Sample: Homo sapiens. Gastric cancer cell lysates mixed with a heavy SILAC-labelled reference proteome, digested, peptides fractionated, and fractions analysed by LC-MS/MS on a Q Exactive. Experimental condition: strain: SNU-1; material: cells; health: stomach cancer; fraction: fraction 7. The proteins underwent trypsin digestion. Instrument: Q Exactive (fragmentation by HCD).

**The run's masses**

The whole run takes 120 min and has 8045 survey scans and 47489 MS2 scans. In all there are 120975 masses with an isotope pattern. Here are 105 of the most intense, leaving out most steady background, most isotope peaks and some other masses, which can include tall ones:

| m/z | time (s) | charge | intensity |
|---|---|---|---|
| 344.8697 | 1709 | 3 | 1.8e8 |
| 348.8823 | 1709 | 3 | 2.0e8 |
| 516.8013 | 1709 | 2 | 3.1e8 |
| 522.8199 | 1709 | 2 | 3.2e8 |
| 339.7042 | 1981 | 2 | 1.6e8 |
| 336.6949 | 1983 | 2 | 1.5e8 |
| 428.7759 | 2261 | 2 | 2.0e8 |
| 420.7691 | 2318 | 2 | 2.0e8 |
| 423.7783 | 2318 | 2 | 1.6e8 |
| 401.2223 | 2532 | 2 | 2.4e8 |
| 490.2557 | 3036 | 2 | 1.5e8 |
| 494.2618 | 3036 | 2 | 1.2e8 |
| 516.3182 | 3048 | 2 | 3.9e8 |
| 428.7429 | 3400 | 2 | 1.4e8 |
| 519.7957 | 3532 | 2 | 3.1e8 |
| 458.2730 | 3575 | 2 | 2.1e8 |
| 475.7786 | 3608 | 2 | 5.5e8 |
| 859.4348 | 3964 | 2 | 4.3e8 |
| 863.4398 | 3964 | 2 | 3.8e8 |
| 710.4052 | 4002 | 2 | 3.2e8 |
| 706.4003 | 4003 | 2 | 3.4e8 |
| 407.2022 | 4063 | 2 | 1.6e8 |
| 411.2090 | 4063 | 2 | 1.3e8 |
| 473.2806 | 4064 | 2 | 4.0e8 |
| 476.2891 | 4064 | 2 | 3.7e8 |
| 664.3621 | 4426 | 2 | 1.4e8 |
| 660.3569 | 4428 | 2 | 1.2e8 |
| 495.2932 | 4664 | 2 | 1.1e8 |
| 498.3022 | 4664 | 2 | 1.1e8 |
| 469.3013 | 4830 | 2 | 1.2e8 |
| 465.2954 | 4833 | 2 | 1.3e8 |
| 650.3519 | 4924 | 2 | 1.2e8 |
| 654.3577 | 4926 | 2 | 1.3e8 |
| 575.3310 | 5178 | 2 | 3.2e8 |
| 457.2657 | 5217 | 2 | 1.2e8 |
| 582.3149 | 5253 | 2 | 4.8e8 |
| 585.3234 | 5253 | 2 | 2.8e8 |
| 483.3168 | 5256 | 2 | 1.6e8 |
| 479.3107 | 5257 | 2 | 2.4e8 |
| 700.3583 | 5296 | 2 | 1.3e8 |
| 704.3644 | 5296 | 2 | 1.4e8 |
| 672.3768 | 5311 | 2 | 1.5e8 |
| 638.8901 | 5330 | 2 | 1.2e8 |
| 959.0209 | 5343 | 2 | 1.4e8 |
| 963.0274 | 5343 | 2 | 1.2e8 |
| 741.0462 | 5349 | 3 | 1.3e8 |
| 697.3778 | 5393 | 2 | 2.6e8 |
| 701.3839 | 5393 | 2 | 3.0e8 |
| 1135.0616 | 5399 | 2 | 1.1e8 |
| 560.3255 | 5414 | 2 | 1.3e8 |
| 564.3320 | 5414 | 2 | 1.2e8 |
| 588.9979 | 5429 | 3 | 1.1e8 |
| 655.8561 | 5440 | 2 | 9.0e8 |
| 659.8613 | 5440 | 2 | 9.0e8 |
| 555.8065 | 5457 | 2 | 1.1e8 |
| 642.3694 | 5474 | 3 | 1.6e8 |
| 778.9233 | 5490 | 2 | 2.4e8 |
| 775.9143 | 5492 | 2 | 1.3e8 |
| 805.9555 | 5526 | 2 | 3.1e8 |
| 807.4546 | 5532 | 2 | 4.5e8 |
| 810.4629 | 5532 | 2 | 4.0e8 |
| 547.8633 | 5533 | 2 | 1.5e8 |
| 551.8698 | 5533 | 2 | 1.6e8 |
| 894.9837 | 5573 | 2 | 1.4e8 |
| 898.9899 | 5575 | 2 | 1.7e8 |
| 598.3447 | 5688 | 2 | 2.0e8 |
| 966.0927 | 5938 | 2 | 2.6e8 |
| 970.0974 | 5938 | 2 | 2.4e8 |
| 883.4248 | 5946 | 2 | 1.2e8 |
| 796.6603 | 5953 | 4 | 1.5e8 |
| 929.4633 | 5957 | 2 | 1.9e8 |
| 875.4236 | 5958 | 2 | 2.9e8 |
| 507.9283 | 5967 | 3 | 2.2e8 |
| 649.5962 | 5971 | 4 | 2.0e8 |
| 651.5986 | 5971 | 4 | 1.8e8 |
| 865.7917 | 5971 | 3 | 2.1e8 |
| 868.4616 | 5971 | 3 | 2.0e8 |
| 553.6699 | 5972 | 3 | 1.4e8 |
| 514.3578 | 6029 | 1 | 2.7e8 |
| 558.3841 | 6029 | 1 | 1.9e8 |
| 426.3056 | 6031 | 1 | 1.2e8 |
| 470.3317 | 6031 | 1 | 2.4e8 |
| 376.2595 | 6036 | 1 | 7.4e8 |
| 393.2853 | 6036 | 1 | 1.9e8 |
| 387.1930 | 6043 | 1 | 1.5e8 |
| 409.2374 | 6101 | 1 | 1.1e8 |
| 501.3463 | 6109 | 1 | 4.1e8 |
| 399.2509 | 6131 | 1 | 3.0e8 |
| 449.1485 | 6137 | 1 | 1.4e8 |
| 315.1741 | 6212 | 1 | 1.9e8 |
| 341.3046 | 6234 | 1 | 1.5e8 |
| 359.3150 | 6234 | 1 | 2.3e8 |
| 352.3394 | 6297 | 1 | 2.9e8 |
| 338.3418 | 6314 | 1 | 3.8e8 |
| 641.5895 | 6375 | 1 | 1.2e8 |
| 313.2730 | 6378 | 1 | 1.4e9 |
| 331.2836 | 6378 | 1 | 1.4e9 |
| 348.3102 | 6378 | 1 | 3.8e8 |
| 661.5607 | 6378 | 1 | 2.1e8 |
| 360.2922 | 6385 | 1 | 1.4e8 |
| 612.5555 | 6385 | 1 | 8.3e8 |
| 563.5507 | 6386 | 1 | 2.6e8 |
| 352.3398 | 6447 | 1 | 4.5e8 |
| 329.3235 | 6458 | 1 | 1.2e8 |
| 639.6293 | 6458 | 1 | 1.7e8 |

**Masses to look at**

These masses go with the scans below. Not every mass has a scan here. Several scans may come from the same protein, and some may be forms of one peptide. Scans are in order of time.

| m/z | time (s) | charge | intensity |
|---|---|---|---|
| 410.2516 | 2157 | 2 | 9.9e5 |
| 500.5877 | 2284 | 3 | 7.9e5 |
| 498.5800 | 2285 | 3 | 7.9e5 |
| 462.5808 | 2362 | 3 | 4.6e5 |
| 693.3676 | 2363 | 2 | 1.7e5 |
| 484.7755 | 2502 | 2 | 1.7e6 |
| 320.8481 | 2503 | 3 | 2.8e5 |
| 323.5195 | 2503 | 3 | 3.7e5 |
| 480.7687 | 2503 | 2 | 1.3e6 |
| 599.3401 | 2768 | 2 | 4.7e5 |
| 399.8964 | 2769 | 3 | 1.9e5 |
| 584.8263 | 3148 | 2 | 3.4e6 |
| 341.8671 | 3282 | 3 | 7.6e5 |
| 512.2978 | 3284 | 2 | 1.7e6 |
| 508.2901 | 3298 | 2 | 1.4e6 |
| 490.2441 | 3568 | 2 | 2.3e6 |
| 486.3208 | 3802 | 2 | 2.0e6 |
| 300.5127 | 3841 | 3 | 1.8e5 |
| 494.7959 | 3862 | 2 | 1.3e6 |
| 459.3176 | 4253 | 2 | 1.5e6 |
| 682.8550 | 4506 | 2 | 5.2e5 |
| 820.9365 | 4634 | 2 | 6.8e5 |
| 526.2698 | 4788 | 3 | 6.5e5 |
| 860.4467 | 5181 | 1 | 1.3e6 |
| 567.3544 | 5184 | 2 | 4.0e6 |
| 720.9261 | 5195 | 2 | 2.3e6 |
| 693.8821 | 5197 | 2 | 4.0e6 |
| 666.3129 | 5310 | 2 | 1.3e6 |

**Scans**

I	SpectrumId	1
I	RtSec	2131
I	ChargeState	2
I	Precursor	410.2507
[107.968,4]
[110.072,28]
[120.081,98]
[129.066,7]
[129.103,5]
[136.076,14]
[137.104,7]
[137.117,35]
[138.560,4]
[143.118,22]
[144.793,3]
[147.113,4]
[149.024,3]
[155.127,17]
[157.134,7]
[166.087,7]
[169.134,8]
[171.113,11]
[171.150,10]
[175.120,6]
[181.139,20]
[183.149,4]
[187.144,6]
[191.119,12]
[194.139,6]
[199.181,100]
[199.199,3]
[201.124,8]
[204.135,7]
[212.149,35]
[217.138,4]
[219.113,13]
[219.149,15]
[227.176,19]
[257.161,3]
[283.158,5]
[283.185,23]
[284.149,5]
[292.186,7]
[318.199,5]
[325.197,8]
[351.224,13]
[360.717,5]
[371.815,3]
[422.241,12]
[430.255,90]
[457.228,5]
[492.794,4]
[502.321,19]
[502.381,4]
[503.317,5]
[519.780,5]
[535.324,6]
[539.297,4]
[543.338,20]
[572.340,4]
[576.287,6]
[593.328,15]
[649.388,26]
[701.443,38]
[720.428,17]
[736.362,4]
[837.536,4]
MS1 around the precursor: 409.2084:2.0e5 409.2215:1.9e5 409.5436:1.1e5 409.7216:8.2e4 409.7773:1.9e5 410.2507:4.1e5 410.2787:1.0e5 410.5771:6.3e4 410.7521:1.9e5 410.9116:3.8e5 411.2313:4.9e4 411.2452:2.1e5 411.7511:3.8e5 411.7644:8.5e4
Candidate: VAFALHR(+6.02)
Match confidence: 0.98
Protein: WASH complex subunit 5 (WASHC5, Q12768)
Fragment ions:
- 110.072: imm H
- 120.081: imm F
- 143.118: a2
- 171.113: b2
- 181.139: y1
- 318.199: y2
- 325.197: y5^2
- 360.717: y6^2
- 502.321: y4
- 649.388: y5
- 720.428: y6

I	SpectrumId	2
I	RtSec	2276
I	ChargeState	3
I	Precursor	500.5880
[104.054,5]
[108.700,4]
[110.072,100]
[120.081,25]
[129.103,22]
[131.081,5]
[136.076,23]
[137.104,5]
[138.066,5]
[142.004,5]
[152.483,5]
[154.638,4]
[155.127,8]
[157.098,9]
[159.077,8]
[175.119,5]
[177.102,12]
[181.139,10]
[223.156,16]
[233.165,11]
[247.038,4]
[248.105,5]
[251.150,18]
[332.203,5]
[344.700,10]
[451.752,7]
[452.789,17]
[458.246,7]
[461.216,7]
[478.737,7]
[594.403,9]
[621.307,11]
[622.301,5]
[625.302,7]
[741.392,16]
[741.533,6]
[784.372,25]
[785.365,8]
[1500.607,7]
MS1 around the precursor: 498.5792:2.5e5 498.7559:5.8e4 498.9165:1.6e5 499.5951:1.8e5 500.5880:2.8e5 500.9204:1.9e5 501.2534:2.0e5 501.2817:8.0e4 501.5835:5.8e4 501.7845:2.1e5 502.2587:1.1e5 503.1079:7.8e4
Candidate: HLVQTHYYNYR(+6.02)
Match confidence: 0.99
Protein: Ribonuclease P protein subunit p40 (RPP40, O75818)
Fragment ions:
- 110.072: imm H
- 136.076: imm Y
- 181.139: y1
- 223.156: a2
- 251.150: b2
- 332.203: b3-H2O
- 458.246: y3
- 461.216: y6^2
- 621.307: y4
- 625.302: y9^2
- 784.372: y5

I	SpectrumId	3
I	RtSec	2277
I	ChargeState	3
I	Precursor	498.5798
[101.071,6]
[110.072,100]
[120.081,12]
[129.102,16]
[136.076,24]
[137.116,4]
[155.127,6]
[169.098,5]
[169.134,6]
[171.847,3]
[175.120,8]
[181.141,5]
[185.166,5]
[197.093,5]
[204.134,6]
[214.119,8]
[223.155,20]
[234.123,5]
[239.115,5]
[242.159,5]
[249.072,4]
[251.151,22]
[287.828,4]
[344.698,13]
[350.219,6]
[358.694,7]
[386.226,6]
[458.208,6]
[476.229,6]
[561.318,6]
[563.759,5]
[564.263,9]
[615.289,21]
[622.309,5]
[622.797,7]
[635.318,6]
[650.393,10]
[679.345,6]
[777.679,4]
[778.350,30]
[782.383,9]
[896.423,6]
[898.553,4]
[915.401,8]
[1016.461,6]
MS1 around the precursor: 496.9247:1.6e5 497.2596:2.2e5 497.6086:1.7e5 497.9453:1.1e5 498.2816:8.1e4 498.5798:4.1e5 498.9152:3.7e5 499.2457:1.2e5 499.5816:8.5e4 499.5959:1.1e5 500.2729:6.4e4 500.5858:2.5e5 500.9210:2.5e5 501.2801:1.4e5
Relative to scan 2, the neutral mass is about 6.02 Da lighter. Shared peaks include that scan's b2. Moved by the same mass, divided by the ion's charge: that scan's y1 to 175.120, y4 to 615.289, y5 to 778.350, y6^2 to 458.208.
Candidate: HLVQTHYYNYR
Match confidence: 0.99
Protein: Ribonuclease P protein subunit p40 (RPP40, O75818)
Fragment ions:
- 101.071: imm Q
- 110.072: imm H
- 136.076: imm Y
- 175.120: y1
- 223.155: a2
- 239.115: int(TH)
- 251.151: b2
- 350.219: b3
- 358.694: b6^2
- 458.208: y6^2
- 561.318: b5-H2O
- 563.759: y8-H2O^2
- 615.289: y4
- 622.309: y9^2
- 778.350: y5
- 915.401: y6
- 1016.461: y7

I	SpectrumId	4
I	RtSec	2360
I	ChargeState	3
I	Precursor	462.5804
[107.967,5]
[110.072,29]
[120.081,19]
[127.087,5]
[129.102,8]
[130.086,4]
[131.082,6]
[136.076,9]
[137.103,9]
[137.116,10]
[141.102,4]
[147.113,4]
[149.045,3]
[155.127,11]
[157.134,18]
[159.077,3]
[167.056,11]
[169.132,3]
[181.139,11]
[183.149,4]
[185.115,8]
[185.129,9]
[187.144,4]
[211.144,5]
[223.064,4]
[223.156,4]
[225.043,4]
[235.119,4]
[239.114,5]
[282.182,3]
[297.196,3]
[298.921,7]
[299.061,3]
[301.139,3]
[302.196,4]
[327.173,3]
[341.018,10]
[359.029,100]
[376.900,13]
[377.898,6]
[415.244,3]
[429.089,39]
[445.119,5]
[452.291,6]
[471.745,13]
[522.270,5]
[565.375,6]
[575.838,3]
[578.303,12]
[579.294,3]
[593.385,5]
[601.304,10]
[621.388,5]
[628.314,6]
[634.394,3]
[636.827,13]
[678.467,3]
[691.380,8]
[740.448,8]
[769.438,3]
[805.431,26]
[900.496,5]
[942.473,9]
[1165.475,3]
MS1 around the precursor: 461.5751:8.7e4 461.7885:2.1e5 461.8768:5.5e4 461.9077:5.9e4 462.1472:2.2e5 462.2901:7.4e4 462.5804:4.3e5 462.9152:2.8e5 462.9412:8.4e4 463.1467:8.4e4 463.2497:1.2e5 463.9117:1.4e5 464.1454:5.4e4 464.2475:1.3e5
Candidate: IASATHNIYAYR(+6.02)
Match confidence: 0.99
Protein: Protein IMPACT (IMPACT, Q9P2X3)
Fragment ions:
- 110.072: imm H
- 136.076: imm Y
- 157.134: a2
- 181.139: y1
- 185.129: b2
- 327.173: y2-NH3
- 415.244: y3
- 471.745: y7^2
- 522.270: y8^2
- 578.303: y4
- 601.304: y10^2
- 628.314: y11-NH3^2
- 636.827: y11^2
- 691.380: y5
- 805.431: y6
- 942.473: y7

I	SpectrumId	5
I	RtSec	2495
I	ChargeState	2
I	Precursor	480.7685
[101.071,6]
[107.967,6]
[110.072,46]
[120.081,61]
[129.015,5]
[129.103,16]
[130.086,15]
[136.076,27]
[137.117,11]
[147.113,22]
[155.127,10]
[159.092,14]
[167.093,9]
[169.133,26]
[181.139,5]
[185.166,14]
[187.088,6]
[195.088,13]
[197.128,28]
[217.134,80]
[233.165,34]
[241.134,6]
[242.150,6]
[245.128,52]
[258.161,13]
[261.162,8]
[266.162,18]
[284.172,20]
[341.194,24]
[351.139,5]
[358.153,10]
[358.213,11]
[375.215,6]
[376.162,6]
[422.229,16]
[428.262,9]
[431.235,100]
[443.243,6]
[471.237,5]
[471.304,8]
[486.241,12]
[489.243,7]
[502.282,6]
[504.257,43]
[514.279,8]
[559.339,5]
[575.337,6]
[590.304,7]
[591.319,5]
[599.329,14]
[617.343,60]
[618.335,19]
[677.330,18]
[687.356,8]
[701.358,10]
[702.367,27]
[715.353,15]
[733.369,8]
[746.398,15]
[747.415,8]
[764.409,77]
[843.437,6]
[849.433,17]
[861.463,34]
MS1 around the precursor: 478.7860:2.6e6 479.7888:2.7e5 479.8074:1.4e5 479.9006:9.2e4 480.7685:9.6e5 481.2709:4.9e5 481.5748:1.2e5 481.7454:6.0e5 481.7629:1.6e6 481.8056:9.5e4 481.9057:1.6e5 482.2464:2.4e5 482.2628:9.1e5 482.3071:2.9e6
Candidate: VPFIYGHK
Match confidence: 0.99
Protein: Very-long-chain enoyl-CoA reductase (TECR, Q9NZ01)
Fragment ions:
- 110.072: imm H
- 120.081: imm F
- 129.103: y1-H2O
- 130.086: y1-NH3
- 136.076: imm Y
- 147.113: y1
- 167.093: int(GH-CO)
- 169.133: a2
- 195.088: int(GH)
- 197.128: b2
- 217.134: int(PF-CO)
- 233.165: int(FI-CO)
- 245.128: int(PF)
- 261.162: int(FI)
- 266.162: y2-H2O
- 284.172: y2
- 341.194: y3
- 358.153: int(YGH)
- 358.213: int(PFI)
- 431.235: y7^2
- 471.237: int(IYGH)
- 504.257: y4
- 617.343: y5
- 715.353: int(PFIYGH)
- 764.409: y6
- 861.463: y7

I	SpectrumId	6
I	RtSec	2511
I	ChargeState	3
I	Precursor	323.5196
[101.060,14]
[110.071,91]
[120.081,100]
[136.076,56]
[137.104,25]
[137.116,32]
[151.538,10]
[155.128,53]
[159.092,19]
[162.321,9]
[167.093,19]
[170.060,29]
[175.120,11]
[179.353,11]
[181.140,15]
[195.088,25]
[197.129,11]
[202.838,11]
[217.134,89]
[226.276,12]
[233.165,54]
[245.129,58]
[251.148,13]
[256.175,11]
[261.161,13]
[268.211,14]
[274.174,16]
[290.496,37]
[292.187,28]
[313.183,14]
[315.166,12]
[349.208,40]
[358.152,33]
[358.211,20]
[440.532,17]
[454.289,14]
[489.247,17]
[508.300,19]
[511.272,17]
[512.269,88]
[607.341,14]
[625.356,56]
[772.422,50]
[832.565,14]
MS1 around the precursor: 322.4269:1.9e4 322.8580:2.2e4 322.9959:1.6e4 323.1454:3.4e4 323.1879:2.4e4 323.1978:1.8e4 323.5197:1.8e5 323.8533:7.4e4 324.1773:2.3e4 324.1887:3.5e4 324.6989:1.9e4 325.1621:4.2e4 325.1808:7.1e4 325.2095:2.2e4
Compared with scan 5, the neutral mass is about 8.01 Da heavier. Recurring here: that scan's b2. Shifted by that mass: that scan's y1 to 155.128, y2 to 292.187, y3 to 349.208, y4 to 512.269, y5 to 625.356.
Candidate: VPFIYGHK(+8.01)
Match confidence: 0.99
Protein: Very-long-chain enoyl-CoA reductase (TECR, Q9NZ01)
Fragment ions:
- 110.071: imm H
- 120.081: imm F
- 136.076: imm Y
- 137.116: y1-H2O
- 155.128: y1
- 167.093: int(GH-CO)
- 195.088: int(GH)
- 197.129: b2
- 217.134: int(PF-CO)
- 233.165: int(FI-CO)
- 245.129: int(PF)
- 261.161: int(FI)
- 274.174: y2-H2O
- 290.496: y7^3
- 292.187: y2
- 313.183: y5^2
- 349.208: y3
- 358.152: int(YGH)
- 358.211: int(PFI)
- 512.269: y4
- 625.356: y5
- 772.422: y6

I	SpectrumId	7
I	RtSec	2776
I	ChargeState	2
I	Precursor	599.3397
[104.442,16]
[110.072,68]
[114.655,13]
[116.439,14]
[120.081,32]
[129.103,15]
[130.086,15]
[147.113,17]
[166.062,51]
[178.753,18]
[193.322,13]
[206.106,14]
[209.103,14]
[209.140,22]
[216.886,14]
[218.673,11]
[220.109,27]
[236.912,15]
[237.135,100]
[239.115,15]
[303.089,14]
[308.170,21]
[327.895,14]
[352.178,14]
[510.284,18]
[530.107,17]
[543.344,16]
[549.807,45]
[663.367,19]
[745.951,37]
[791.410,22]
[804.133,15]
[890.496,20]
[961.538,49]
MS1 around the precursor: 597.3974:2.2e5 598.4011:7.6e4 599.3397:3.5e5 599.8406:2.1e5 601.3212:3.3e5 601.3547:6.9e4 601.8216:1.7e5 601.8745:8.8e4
Candidate: VHAQVQQFLK
Match confidence: 0.99
Protein: WASH complex subunit 5 (WASHC5, Q12768)
Fragment ions:
- 110.072: imm H
- 120.081: imm F
- 129.103: y1-H2O
- 130.086: y1-NH3
- 147.113: y1
- 209.103: int(HA)
- 209.140: a2
- 237.135: b2
- 308.170: b3
- 549.807: y9^2
- 663.367: b6
- 791.410: b7
- 890.496: y7
- 961.538: y8

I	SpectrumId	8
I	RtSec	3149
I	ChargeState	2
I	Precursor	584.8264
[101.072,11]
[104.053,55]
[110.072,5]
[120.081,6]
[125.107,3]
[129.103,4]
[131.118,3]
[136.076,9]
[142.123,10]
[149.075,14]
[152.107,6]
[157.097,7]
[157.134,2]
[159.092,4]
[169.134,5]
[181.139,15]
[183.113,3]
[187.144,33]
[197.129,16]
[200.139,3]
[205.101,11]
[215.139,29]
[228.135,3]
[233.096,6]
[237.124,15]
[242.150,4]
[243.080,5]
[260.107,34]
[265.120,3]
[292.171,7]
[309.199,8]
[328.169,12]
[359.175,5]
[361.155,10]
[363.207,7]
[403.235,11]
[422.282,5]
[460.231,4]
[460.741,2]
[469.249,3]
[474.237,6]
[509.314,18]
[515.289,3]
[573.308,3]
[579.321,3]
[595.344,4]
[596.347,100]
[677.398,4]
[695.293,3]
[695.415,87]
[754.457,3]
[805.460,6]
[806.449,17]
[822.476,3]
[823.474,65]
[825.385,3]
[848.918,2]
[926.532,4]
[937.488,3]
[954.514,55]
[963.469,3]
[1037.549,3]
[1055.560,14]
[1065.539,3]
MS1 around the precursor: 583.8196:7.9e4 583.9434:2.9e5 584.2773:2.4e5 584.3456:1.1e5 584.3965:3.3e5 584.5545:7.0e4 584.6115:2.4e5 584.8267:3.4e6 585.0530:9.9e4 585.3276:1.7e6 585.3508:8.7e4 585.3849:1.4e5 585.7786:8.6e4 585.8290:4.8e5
Candidate: LTMQVSSLQR(+6.02)
Match confidence: 0.99
Protein: Protein DEK (DEK, P35659)
Fragment ions:
- 101.072: imm Q
- 104.053: imm M
- 181.139: y1
- 187.144: a2
- 197.129: b2-H2O
- 200.139: int(QV-CO)
- 205.101: int(TM-CO)
- 215.139: b2
- 228.135: int(QV)
- 233.096: int(TM)
- 242.150: int(LQ)
- 260.107: int(MQ)
- 292.171: y2-NH3
- 309.199: y2
- 328.169: b3-H2O
- 359.175: int(MQV)
- 361.155: int(TMQ)
- 403.235: y7-H2O^2
- 422.282: y3
- 469.249: y8-NH3^2
- 474.237: b4
- 509.314: y4
- 573.308: b5
- 579.321: y5-NH3
- 596.347: y5
- 677.398: y6-H2O
- 695.415: y6
- 805.460: y7-H2O
- 806.449: y7-NH3
- 823.474: y7
- 937.488: y8-NH3
- 954.514: y8
- 1037.549: y9-H2O
- 1055.560: y9

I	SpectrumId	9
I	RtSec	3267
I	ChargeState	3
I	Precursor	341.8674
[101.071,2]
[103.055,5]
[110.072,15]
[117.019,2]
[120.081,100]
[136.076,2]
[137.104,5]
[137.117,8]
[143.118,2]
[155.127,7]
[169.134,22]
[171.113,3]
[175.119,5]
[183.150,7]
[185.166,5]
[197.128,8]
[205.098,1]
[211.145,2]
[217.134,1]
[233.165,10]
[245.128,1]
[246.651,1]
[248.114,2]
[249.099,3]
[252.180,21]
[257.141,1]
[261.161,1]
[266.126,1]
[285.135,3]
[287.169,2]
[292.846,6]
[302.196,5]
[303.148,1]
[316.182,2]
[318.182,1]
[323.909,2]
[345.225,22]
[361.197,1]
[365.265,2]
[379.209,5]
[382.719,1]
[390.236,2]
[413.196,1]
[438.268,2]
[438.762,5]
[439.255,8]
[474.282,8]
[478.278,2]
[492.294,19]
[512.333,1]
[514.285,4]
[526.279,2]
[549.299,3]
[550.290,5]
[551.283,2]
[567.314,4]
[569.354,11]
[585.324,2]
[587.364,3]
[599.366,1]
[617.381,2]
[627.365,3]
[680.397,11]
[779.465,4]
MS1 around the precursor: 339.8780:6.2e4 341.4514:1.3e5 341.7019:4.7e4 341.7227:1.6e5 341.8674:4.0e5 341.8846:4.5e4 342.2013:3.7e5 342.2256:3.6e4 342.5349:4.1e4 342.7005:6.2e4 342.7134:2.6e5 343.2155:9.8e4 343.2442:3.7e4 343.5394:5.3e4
Candidate: FPVIQHFK(+8.01)
Match confidence: 0.99
Protein: Serine/threonine-protein phosphatase 2A activator (PTPA, Q15257)
Fragment ions:
- 101.071: imm Q
- 110.072: imm H
- 120.081: imm F
- 137.117: y1-H2O
- 155.127: y1
- 169.134: int(PV-CO)
- 197.128: int(PV)
- 217.134: a2
- 245.128: b2
- 257.141: int(HF-CO)
- 266.126: int(QH)
- 285.135: int(HF)
- 292.846: y7^3
- 302.196: y2
- 379.209: int(IQH)
- 390.236: y6^2
- 413.196: int(QHF)
- 438.268: int(PVIQ)
- 438.762: y7^2
- 439.255: y3
- 478.278: int(VIQH)
- 526.279: int(IQHF)
- 549.299: y4-H2O
- 550.290: y4-NH3
- 567.314: y4
- 680.397: y5
- 779.465: y6

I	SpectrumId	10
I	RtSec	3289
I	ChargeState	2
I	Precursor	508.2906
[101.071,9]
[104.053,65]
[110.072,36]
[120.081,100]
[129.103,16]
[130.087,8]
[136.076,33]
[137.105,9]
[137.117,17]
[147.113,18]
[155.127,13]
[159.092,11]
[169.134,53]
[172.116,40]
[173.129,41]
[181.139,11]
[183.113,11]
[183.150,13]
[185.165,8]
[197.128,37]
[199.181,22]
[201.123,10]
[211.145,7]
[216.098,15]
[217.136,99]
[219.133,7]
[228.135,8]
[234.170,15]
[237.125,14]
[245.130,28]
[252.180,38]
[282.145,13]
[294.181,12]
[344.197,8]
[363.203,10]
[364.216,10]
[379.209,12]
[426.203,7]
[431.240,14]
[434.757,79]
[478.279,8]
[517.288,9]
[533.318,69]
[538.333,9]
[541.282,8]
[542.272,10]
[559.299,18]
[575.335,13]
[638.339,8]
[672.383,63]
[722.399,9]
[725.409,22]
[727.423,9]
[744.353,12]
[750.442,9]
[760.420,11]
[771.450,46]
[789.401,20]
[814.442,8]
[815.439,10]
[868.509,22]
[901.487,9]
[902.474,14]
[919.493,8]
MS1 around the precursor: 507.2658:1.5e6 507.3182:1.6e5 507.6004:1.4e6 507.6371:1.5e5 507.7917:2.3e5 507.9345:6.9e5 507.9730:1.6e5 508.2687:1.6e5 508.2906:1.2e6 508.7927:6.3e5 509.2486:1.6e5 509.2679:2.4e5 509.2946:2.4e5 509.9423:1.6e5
Compared with scan 9, this peptide measures about 8.01 Da lighter. The peaks in common include that scan's b2. Shifted by that mass: scan 9's y1 to 147.113, y2 to 294.181, y3 to 431.240, y4 to 559.299, y5 to 672.383.
Candidate: FPVIQHFK
Match confidence: 0.99
Protein: Serine/threonine-protein phosphatase 2A activator (PTPA, Q15257)
Fragment ions:
- 101.071: imm Q
- 110.072: imm H
- 120.081: imm F
- 129.103: y1-H2O
- 130.087: y1-NH3
- 147.113: y1
- 169.134: int(PV-CO)
- 197.128: int(PV)
- 217.136: a2
- 245.130: b2
- 294.181: y2
- 344.197: b3
- 379.209: int(IQH)
- 431.240: y3
- 434.757: y7^2
- 478.279: int(VIQH)
- 542.272: y4-NH3
- 559.299: y4
- 672.383: y5
- 722.399: b6
- 771.450: y6
- 868.509: y7

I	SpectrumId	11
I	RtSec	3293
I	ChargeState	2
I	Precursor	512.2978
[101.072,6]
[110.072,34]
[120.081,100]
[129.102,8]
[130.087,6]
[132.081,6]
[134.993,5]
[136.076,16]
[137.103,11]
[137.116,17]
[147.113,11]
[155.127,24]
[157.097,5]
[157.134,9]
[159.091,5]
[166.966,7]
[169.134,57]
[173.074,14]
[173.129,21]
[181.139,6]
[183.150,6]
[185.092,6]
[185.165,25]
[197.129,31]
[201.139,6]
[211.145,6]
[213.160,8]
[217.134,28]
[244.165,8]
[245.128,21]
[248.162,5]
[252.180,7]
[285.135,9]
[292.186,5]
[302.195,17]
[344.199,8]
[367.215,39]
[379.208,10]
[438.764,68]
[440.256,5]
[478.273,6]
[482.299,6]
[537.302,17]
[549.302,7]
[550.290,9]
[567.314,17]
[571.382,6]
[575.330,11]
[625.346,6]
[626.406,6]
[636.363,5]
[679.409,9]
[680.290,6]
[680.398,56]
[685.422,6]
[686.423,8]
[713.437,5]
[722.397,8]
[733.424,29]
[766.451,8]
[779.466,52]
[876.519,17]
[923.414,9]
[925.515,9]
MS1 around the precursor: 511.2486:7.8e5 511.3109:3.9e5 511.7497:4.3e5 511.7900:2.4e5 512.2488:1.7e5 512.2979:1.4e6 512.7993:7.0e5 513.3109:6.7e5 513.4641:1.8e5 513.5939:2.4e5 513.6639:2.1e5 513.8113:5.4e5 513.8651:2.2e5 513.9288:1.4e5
The same neutral mass as scan 9, at another charge and at about the same time. Shared peaks include that scan's b2, y1, y2, y4, y5, y6 and y7^2.
Candidate: FPVIQHFK(+8.01)
Match confidence: 0.99
Protein: Serine/threonine-protein phosphatase 2A activator (PTPA, Q15257)
Fragment ions:
- 101.072: imm Q
- 110.072: imm H
- 120.081: imm F
- 137.116: y1-H2O
- 155.127: y1
- 169.134: int(PV-CO)
- 185.165: int(VI-CO)
- 197.129: int(PV)
- 213.160: int(VI)
- 217.134: a2
- 245.128: b2
- 285.135: int(HF)
- 302.195: y2
- 344.199: b3
- 379.208: int(IQH)
- 438.764: y7^2
- 549.302: y4-H2O
- 550.290: y4-NH3
- 567.314: y4
- 575.330: int(PVIQH)
- 680.398: y5
- 722.397: b6
- 779.466: y6
- 876.519: y7

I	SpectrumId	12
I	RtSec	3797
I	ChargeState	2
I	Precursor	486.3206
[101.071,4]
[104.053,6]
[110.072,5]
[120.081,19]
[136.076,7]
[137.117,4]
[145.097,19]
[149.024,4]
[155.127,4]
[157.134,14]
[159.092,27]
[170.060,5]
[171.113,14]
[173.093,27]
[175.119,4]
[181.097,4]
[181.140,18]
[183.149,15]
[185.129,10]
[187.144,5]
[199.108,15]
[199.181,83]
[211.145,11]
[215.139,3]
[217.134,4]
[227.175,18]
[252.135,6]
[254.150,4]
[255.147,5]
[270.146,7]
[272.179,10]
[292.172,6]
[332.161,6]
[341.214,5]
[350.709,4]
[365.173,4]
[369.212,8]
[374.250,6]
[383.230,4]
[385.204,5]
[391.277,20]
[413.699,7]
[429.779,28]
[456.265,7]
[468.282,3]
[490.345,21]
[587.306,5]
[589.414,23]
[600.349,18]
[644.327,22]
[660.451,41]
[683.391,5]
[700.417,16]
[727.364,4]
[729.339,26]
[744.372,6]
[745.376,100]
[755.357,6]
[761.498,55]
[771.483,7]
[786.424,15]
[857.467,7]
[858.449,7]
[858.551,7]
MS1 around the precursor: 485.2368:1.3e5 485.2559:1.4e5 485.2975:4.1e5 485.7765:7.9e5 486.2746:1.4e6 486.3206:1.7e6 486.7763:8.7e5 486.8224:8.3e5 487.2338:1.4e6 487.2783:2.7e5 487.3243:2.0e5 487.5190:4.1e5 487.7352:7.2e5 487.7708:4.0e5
Candidate: LPTAVVPLR(+6.02)
Match confidence: 0.99
Protein: Leucyl-cystinyl aminopeptidase (LNPEP, Q9UIQ6)
Fragment ions:
- 181.140: y1
- 183.149: a2
- 211.145: b2
- 252.135: int(PTA-H2O)
- 270.146: int(PTA)
- 369.212: int(PTAV)
- 374.250: y3-NH3
- 383.230: b4
- 391.277: y3
- 429.779: y8^2
- 468.282: int(PTAVV)
- 490.345: y4
- 589.414: y5
- 660.451: y6
- 761.498: y7
- 858.551: y8

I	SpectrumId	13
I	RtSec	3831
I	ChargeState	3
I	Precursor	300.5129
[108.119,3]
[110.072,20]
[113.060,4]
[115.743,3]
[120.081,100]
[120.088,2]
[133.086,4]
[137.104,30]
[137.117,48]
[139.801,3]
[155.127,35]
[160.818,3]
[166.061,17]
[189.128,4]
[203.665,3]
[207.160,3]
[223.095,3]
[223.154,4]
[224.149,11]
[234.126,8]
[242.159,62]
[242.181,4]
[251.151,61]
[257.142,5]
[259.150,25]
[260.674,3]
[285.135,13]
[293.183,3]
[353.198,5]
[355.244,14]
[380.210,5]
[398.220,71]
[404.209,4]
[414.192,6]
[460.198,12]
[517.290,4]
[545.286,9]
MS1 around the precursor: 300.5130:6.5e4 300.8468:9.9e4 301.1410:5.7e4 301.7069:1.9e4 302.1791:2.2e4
Candidate: IHFFLSK(+8.01)
Match confidence: 0.99
Protein: Protein DEK (DEK, P35659)
Fragment ions:
- 110.072: imm H
- 120.081: imm F
- 137.117: y1-H2O
- 155.127: y1
- 223.154: a2
- 224.149: y2-H2O
- 242.159: y2
- 251.151: b2
- 257.142: int(HF-CO)
- 285.135: int(HF)
- 355.244: y3
- 380.210: b3-H2O
- 398.220: b3
- 517.290: a4
- 545.286: b4

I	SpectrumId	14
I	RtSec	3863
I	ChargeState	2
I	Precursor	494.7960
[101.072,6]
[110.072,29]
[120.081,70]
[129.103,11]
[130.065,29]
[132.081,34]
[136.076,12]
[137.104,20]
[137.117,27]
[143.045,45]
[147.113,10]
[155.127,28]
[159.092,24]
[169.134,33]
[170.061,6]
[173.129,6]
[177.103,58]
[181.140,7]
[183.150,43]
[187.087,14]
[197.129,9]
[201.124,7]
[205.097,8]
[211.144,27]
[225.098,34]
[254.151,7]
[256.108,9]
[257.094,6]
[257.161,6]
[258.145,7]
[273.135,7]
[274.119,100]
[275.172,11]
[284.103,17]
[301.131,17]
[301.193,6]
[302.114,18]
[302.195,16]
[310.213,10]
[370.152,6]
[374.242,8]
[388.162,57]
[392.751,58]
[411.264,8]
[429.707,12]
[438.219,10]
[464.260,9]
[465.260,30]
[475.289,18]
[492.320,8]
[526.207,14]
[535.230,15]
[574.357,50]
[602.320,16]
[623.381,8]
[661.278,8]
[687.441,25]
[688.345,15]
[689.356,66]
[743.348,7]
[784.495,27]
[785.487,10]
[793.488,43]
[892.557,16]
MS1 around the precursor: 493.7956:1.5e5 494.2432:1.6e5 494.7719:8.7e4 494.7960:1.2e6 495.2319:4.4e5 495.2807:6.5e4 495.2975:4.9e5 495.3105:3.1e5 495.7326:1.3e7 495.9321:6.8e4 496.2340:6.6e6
Candidate: GFPLVTVQK
Match confidence: 0.99
Protein: Leucyl-cystinyl aminopeptidase (LNPEP, Q9UIQ6)
Fragment ions:
- 101.072: imm Q
- 120.081: imm F
- 129.103: y1-H2O
- 147.113: y1
- 177.103: a2
- 187.087: b2-H2O
- 205.097: b2
- 257.161: y2-H2O
- 258.145: y2-NH3
- 275.172: y2
- 310.213: int(PLV)
- 374.242: y3
- 392.751: y7^2
- 411.264: int(PLVT)
- 475.289: y4
- 574.357: y5
- 687.441: y6
- 784.495: y7

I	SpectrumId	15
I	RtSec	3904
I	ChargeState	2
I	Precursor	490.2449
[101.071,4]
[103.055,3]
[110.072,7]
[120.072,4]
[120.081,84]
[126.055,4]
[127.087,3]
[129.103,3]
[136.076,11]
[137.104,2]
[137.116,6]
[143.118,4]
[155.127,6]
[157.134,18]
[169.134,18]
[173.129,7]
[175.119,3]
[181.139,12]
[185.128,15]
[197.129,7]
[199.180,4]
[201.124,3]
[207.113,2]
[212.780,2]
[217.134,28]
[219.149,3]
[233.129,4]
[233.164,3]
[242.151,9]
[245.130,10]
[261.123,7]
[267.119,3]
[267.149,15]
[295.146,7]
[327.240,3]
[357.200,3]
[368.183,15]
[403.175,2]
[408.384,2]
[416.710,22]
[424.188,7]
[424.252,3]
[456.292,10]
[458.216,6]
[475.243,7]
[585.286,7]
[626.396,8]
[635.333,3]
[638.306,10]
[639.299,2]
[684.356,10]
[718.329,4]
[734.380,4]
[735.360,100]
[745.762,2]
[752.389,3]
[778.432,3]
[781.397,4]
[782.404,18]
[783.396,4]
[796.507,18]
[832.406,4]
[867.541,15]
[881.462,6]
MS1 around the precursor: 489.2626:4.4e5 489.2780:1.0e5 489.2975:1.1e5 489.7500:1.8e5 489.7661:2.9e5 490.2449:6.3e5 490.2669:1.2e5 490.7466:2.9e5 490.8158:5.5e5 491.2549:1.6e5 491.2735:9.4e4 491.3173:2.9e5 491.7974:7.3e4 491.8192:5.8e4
Candidate: FPPYYMR(+6.02)
Match confidence: 0.99
Protein: Y-box-binding protein 1 (YBX1, P67809)
Fragment ions:
- 120.081: imm F
- 136.076: imm Y
- 181.139: y1
- 217.134: a2
- 233.129: int(PY-CO)
- 245.130: b2
- 261.123: int(PY)
- 368.183: y5^2
- 416.710: y6^2
- 424.188: int(PYY)
- 458.216: y3-NH3
- 475.243: y3
- 638.306: y4
- 718.329: y5-NH3
- 735.360: y5
- 832.406: y6

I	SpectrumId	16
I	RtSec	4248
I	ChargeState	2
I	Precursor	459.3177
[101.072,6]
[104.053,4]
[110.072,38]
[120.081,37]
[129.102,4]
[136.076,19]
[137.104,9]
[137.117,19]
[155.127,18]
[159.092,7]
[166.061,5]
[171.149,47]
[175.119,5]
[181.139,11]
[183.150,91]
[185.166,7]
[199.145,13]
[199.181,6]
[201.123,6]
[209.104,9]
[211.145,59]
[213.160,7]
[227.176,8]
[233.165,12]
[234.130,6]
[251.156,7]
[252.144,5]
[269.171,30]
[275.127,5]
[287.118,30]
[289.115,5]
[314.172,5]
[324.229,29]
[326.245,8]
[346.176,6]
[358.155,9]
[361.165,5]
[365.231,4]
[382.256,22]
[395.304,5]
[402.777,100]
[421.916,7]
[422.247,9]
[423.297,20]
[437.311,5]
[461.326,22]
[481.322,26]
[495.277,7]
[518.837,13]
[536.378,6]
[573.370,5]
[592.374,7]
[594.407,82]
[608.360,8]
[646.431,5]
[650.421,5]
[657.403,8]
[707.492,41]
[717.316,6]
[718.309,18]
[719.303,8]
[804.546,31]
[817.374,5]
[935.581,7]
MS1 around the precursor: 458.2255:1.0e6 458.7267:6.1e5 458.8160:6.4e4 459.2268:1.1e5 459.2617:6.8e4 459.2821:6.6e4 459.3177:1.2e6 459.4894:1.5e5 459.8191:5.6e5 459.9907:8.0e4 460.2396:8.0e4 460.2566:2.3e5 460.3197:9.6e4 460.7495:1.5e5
Candidate: IPILVINK(+8.01)
Match confidence: 0.99
Protein: STEAP1 protein (STEAP1, Q9UHE8) (or a close relative)
Fragment ions:
- 137.117: y1-H2O
- 155.127: y1
- 183.150: a2
- 185.166: int(LV-CO)
- 199.181: int(IL-CO)
- 211.145: b2
- 213.160: int(LV)
- 227.176: int(IL)
- 252.144: y2-NH3
- 269.171: y2
- 324.229: b3
- 326.245: int(ILV)
- 365.231: y3-NH3
- 382.256: y3
- 402.777: y7^2
- 423.297: int(PILV)
- 437.311: b4
- 481.322: y4
- 536.378: b5
- 594.407: y5
- 650.421: int(PILVIN)
- 707.492: y6
- 804.546: y7

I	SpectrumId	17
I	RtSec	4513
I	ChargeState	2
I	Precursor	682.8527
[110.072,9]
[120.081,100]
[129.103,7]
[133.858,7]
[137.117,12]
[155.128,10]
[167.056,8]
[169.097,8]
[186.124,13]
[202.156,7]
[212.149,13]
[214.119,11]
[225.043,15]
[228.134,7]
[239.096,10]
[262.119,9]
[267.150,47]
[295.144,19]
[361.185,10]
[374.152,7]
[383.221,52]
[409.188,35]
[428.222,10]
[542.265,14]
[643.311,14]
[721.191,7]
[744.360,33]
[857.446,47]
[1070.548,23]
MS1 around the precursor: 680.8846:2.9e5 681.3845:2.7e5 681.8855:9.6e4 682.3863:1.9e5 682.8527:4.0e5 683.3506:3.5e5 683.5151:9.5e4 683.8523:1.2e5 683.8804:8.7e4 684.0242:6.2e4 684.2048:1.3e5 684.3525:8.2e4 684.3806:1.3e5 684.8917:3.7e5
Candidate: FFNVLTTNTDGK(+8.01)
Match confidence: 0.99
Protein: Gamma-glutamyl hydrolase (GGH, Q92820)
Fragment ions:
- 120.081: imm F
- 137.117: y1-H2O
- 155.128: y1
- 186.124: int(NV-CO)
- 212.149: y2
- 214.119: int(NV)
- 262.119: int(FN)
- 267.150: a2
- 295.144: b2
- 361.185: int(FNV)
- 409.188: b3
- 428.222: y4
- 542.265: y5
- 643.311: y6
- 744.360: y7
- 857.446: y8
- 1070.548: y10

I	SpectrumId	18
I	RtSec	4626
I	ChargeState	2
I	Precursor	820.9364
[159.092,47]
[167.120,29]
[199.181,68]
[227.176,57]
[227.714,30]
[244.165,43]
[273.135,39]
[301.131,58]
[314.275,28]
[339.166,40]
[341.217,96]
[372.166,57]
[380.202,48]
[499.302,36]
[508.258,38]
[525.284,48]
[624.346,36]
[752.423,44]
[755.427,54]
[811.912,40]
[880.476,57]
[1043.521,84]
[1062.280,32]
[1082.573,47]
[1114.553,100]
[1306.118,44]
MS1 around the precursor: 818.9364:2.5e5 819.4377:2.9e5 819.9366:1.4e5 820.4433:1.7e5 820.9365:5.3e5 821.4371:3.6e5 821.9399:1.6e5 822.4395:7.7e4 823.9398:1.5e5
Candidate: LLNWAYQQVQQNK(+8.01)
Match confidence: 0.99
Protein: STEAP1 protein (STEAP1, Q9UHE8) (or a close relative)
Fragment ions:
- 159.092: imm W
- 199.181: a2
- 227.176: b2
- 273.135: int(NW-CO)
- 301.131: int(NW)
- 341.217: b3
- 372.166: int(NWA)
- 380.202: y3-NH3
- 508.258: y4-NH3
- 525.284: y4
- 624.346: y5
- 752.423: y6
- 880.476: y7
- 1043.521: y8
- 1114.553: y9

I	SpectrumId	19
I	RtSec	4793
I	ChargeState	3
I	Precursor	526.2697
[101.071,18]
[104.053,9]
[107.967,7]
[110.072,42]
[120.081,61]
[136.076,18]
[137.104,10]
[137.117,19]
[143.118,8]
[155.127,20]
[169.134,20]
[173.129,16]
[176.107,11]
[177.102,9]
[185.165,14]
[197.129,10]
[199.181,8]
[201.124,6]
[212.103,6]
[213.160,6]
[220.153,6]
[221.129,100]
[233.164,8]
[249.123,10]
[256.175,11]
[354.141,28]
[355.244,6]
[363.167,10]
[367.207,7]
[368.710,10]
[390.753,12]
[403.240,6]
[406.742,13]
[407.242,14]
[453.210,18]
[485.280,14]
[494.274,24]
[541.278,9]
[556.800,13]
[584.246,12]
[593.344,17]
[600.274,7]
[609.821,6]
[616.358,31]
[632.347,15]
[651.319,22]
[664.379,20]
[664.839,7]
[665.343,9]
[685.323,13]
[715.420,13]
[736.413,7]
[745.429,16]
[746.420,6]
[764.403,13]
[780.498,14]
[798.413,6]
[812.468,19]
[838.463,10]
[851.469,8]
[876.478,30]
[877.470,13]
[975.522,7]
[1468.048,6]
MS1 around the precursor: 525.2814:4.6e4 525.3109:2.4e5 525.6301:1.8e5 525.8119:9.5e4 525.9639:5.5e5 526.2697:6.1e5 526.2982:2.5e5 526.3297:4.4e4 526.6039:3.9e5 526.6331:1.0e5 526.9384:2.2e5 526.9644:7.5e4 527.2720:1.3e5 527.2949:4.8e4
Candidate: TFTDHVMLFTQTK(+8.01)
Match confidence: 0.99
Protein: Probable ATP-dependent RNA helicase DDX27 (DDX27, Q96GQ7)
Fragment ions:
- 101.071: imm Q
- 104.053: imm M
- 110.072: imm H
- 120.081: imm F
- 137.117: y1-H2O
- 155.127: y1
- 221.129: a2
- 249.123: b2
- 256.175: y2
- 354.141: int(TDH)
- 367.207: y3-NH3
- 453.210: int(TDHV)
- 485.280: y4
- 556.800: y9^2
- 584.246: b5-H2O
- 632.347: y5
- 664.839: y11^2
- 665.343: y11^2+i
- 745.429: y6
- 876.478: y7

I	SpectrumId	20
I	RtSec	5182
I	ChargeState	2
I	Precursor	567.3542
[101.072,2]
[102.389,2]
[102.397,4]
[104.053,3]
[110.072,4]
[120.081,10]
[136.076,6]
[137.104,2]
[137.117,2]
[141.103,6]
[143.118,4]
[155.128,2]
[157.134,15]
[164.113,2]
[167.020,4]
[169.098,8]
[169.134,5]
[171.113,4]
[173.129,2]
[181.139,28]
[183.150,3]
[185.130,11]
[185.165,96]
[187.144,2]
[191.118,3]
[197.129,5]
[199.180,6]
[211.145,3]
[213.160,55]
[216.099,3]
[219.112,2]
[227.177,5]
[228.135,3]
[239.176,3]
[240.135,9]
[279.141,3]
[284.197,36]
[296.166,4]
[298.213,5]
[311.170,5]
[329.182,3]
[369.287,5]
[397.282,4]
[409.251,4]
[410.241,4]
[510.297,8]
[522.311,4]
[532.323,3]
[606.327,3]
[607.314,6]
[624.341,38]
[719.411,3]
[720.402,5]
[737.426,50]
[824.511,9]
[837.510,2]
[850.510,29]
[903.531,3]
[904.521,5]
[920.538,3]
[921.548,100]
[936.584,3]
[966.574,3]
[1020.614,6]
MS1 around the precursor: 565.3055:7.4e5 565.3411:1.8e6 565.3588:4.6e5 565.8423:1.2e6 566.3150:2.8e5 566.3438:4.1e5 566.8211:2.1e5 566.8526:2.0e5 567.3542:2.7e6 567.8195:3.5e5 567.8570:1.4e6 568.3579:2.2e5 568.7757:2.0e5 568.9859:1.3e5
Candidate: LVALLNTLDR(+6.02)
Match confidence: 0.99
Protein: Serine/threonine-protein phosphatase 2A activator (PTPA, Q15257)
Fragment ions:
- 143.118: int(VA-CO)
- 157.134: int(AL-CO)
- 164.113: y1-NH3
- 171.113: int(VA)
- 181.139: y1
- 185.130: int(AL)
- 185.165: a2
- 199.180: int(LL-CO)
- 213.160: b2
- 216.099: int(NT)
- 227.177: int(LL)
- 228.135: int(LN)
- 279.141: y2-NH3
- 284.197: b3
- 296.166: y2
- 298.213: int(ALL)
- 311.170: int(LNT-H2O)
- 329.182: int(LNT)
- 369.287: a4
- 397.282: b4
- 409.251: y3
- 510.297: y4
- 606.327: y5-H2O
- 607.314: y5-NH3
- 624.341: y5
- 719.411: y6-H2O
- 720.402: y6-NH3
- 737.426: y6
- 850.510: y7
- 903.531: y8-H2O
- 904.521: y8-NH3
- 921.548: y8
- 1020.614: y9

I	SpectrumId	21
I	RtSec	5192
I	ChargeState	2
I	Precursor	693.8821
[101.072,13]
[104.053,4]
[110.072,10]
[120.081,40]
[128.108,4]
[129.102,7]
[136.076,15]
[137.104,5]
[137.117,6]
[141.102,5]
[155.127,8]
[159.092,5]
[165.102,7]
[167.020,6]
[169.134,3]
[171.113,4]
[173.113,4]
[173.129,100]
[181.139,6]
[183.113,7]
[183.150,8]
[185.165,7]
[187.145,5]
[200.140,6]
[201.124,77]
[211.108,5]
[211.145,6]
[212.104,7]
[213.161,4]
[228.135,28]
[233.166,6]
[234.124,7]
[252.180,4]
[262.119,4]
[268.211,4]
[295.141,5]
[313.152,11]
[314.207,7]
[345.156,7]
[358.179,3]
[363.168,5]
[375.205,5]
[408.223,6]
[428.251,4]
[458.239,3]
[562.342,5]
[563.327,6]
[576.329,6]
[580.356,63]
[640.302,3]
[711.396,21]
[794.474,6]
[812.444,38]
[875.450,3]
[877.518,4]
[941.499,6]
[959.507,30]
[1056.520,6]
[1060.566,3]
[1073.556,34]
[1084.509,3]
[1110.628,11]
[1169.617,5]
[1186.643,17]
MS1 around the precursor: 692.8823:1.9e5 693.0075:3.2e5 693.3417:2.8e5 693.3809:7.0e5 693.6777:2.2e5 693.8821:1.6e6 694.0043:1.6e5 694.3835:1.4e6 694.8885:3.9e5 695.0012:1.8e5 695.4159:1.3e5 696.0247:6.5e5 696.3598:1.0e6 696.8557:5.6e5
Candidate: TVINFTMPNTIK(+8.01)
Match confidence: 0.99
Protein: Probable ATP-dependent RNA helicase DDX27 (DDX27, Q96GQ7)
Fragment ions:
- 104.053: imm M
- 120.081: imm F
- 137.117: y1-H2O
- 155.127: y1
- 173.129: a2
- 183.113: b2-H2O
- 185.165: int(VI-CO)
- 200.140: int(IN-CO)
- 201.124: b2
- 212.104: int(PN)
- 213.161: int(VI)
- 228.135: int(IN)
- 234.124: int(NF-CO)
- 262.119: int(NF)
- 268.211: y2
- 295.141: int(PNT-H2O)
- 313.152: int(PNT)
- 314.207: b3
- 345.156: int(NFT-H2O)
- 363.168: int(NFT)
- 375.205: int(INF)
- 428.251: b4
- 562.342: y5-H2O
- 563.327: y5-NH3
- 580.356: y5
- 711.396: y6
- 812.444: y7
- 941.499: y8-H2O
- 959.507: y8
- 1056.520: y9-NH3
- 1073.556: y9
- 1169.617: y10-NH3
- 1186.643: y10

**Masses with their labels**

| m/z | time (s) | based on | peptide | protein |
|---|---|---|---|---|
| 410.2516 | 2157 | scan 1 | VAFALHR(+6.02) | WASHC5 |
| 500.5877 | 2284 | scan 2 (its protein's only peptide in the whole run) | HLVQTHYYNYR(+6.02) | RPP40 (rests on one peptide) |
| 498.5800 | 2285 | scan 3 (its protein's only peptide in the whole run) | HLVQTHYYNYR | RPP40 (rests on one peptide) |
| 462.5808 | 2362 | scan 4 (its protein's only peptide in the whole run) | IASATHNIYAYR(+6.02) | IMPACT (rests on one peptide) |
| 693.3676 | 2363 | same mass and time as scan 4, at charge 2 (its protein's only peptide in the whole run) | IASATHNIYAYR(+6.02) | IMPACT (rests on one peptide) |
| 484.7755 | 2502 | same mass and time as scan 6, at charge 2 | VPFIYGHK(+8.01) | TECR |
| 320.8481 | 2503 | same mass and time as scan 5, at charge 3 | VPFIYGHK | TECR |
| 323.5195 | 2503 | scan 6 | VPFIYGHK(+8.01) | TECR |
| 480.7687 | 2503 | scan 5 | VPFIYGHK | TECR |
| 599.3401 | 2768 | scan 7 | VHAQVQQFLK | WASHC5 |
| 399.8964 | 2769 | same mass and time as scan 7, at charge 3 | VHAQVQQFLK | WASHC5 |
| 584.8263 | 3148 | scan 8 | LTMQVSSLQR(+6.02) | DEK |
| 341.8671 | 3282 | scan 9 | FPVIQHFK(+8.01) | PTPA |
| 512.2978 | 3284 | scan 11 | FPVIQHFK(+8.01) | PTPA |
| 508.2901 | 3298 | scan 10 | FPVIQHFK | PTPA |
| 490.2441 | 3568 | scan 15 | FPPYYMR(+6.02) | YBX1 |
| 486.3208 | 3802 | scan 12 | LPTAVVPLR(+6.02) | LNPEP |
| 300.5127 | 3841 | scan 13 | IHFFLSK(+8.01) | DEK |
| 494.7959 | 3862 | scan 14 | GFPLVTVQK | LNPEP |
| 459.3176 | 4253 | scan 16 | IPILVINK(+8.01) | STEAP1 (or a close relative) |
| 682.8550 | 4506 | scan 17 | FFNVLTTNTDGK(+8.01) | GGH |
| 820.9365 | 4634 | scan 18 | LLNWAYQQVQQNK(+8.01) | STEAP1 (or a close relative) |
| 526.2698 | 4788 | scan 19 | TFTDHVMLFTQTK(+8.01) | DDX27 |
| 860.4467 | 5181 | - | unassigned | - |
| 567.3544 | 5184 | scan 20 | LVALLNTLDR(+6.02) | PTPA |
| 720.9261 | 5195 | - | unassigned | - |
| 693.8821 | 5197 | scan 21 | TVINFTMPNTIK(+8.01) | DDX27 |
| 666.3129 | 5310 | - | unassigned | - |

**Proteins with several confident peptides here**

- Scans 1 and 7: 2 peptides of WASH complex subunit 5 (WASHC5, Q12768). These scans cover residues 337-346 and 718-724 of its 1159 residues.
- Scans 8 and 13: 2 peptides of Protein DEK (DEK, P35659). These scans cover residues 66-75 and 94-100 of its 375 residues.
- Scans 9, 10, 11 and 20: 2 peptides of Serine/threonine-protein phosphatase 2A activator (PTPA, Q15257). These scans cover residues 112-121 and 338-345 of its 358 residues.
- Scans 12 and 14: 2 peptides of Leucyl-cystinyl aminopeptidase (LNPEP, Q9UIQ6). These scans cover residues 168-176 and 615-623 of its 1025 residues.
- Scans 16 and 18: 2 peptides of STEAP1 protein (STEAP1, Q9UHE8). These scans cover residues 109-116 and 192-204 of its 339 residues. Each could also come from a close relative.
- Scans 19 and 21: 2 peptides of Probable ATP-dependent RNA helicase DDX27 (DDX27, Q96GQ7). These scans cover residues 430-442 and 503-514 of its 765 residues.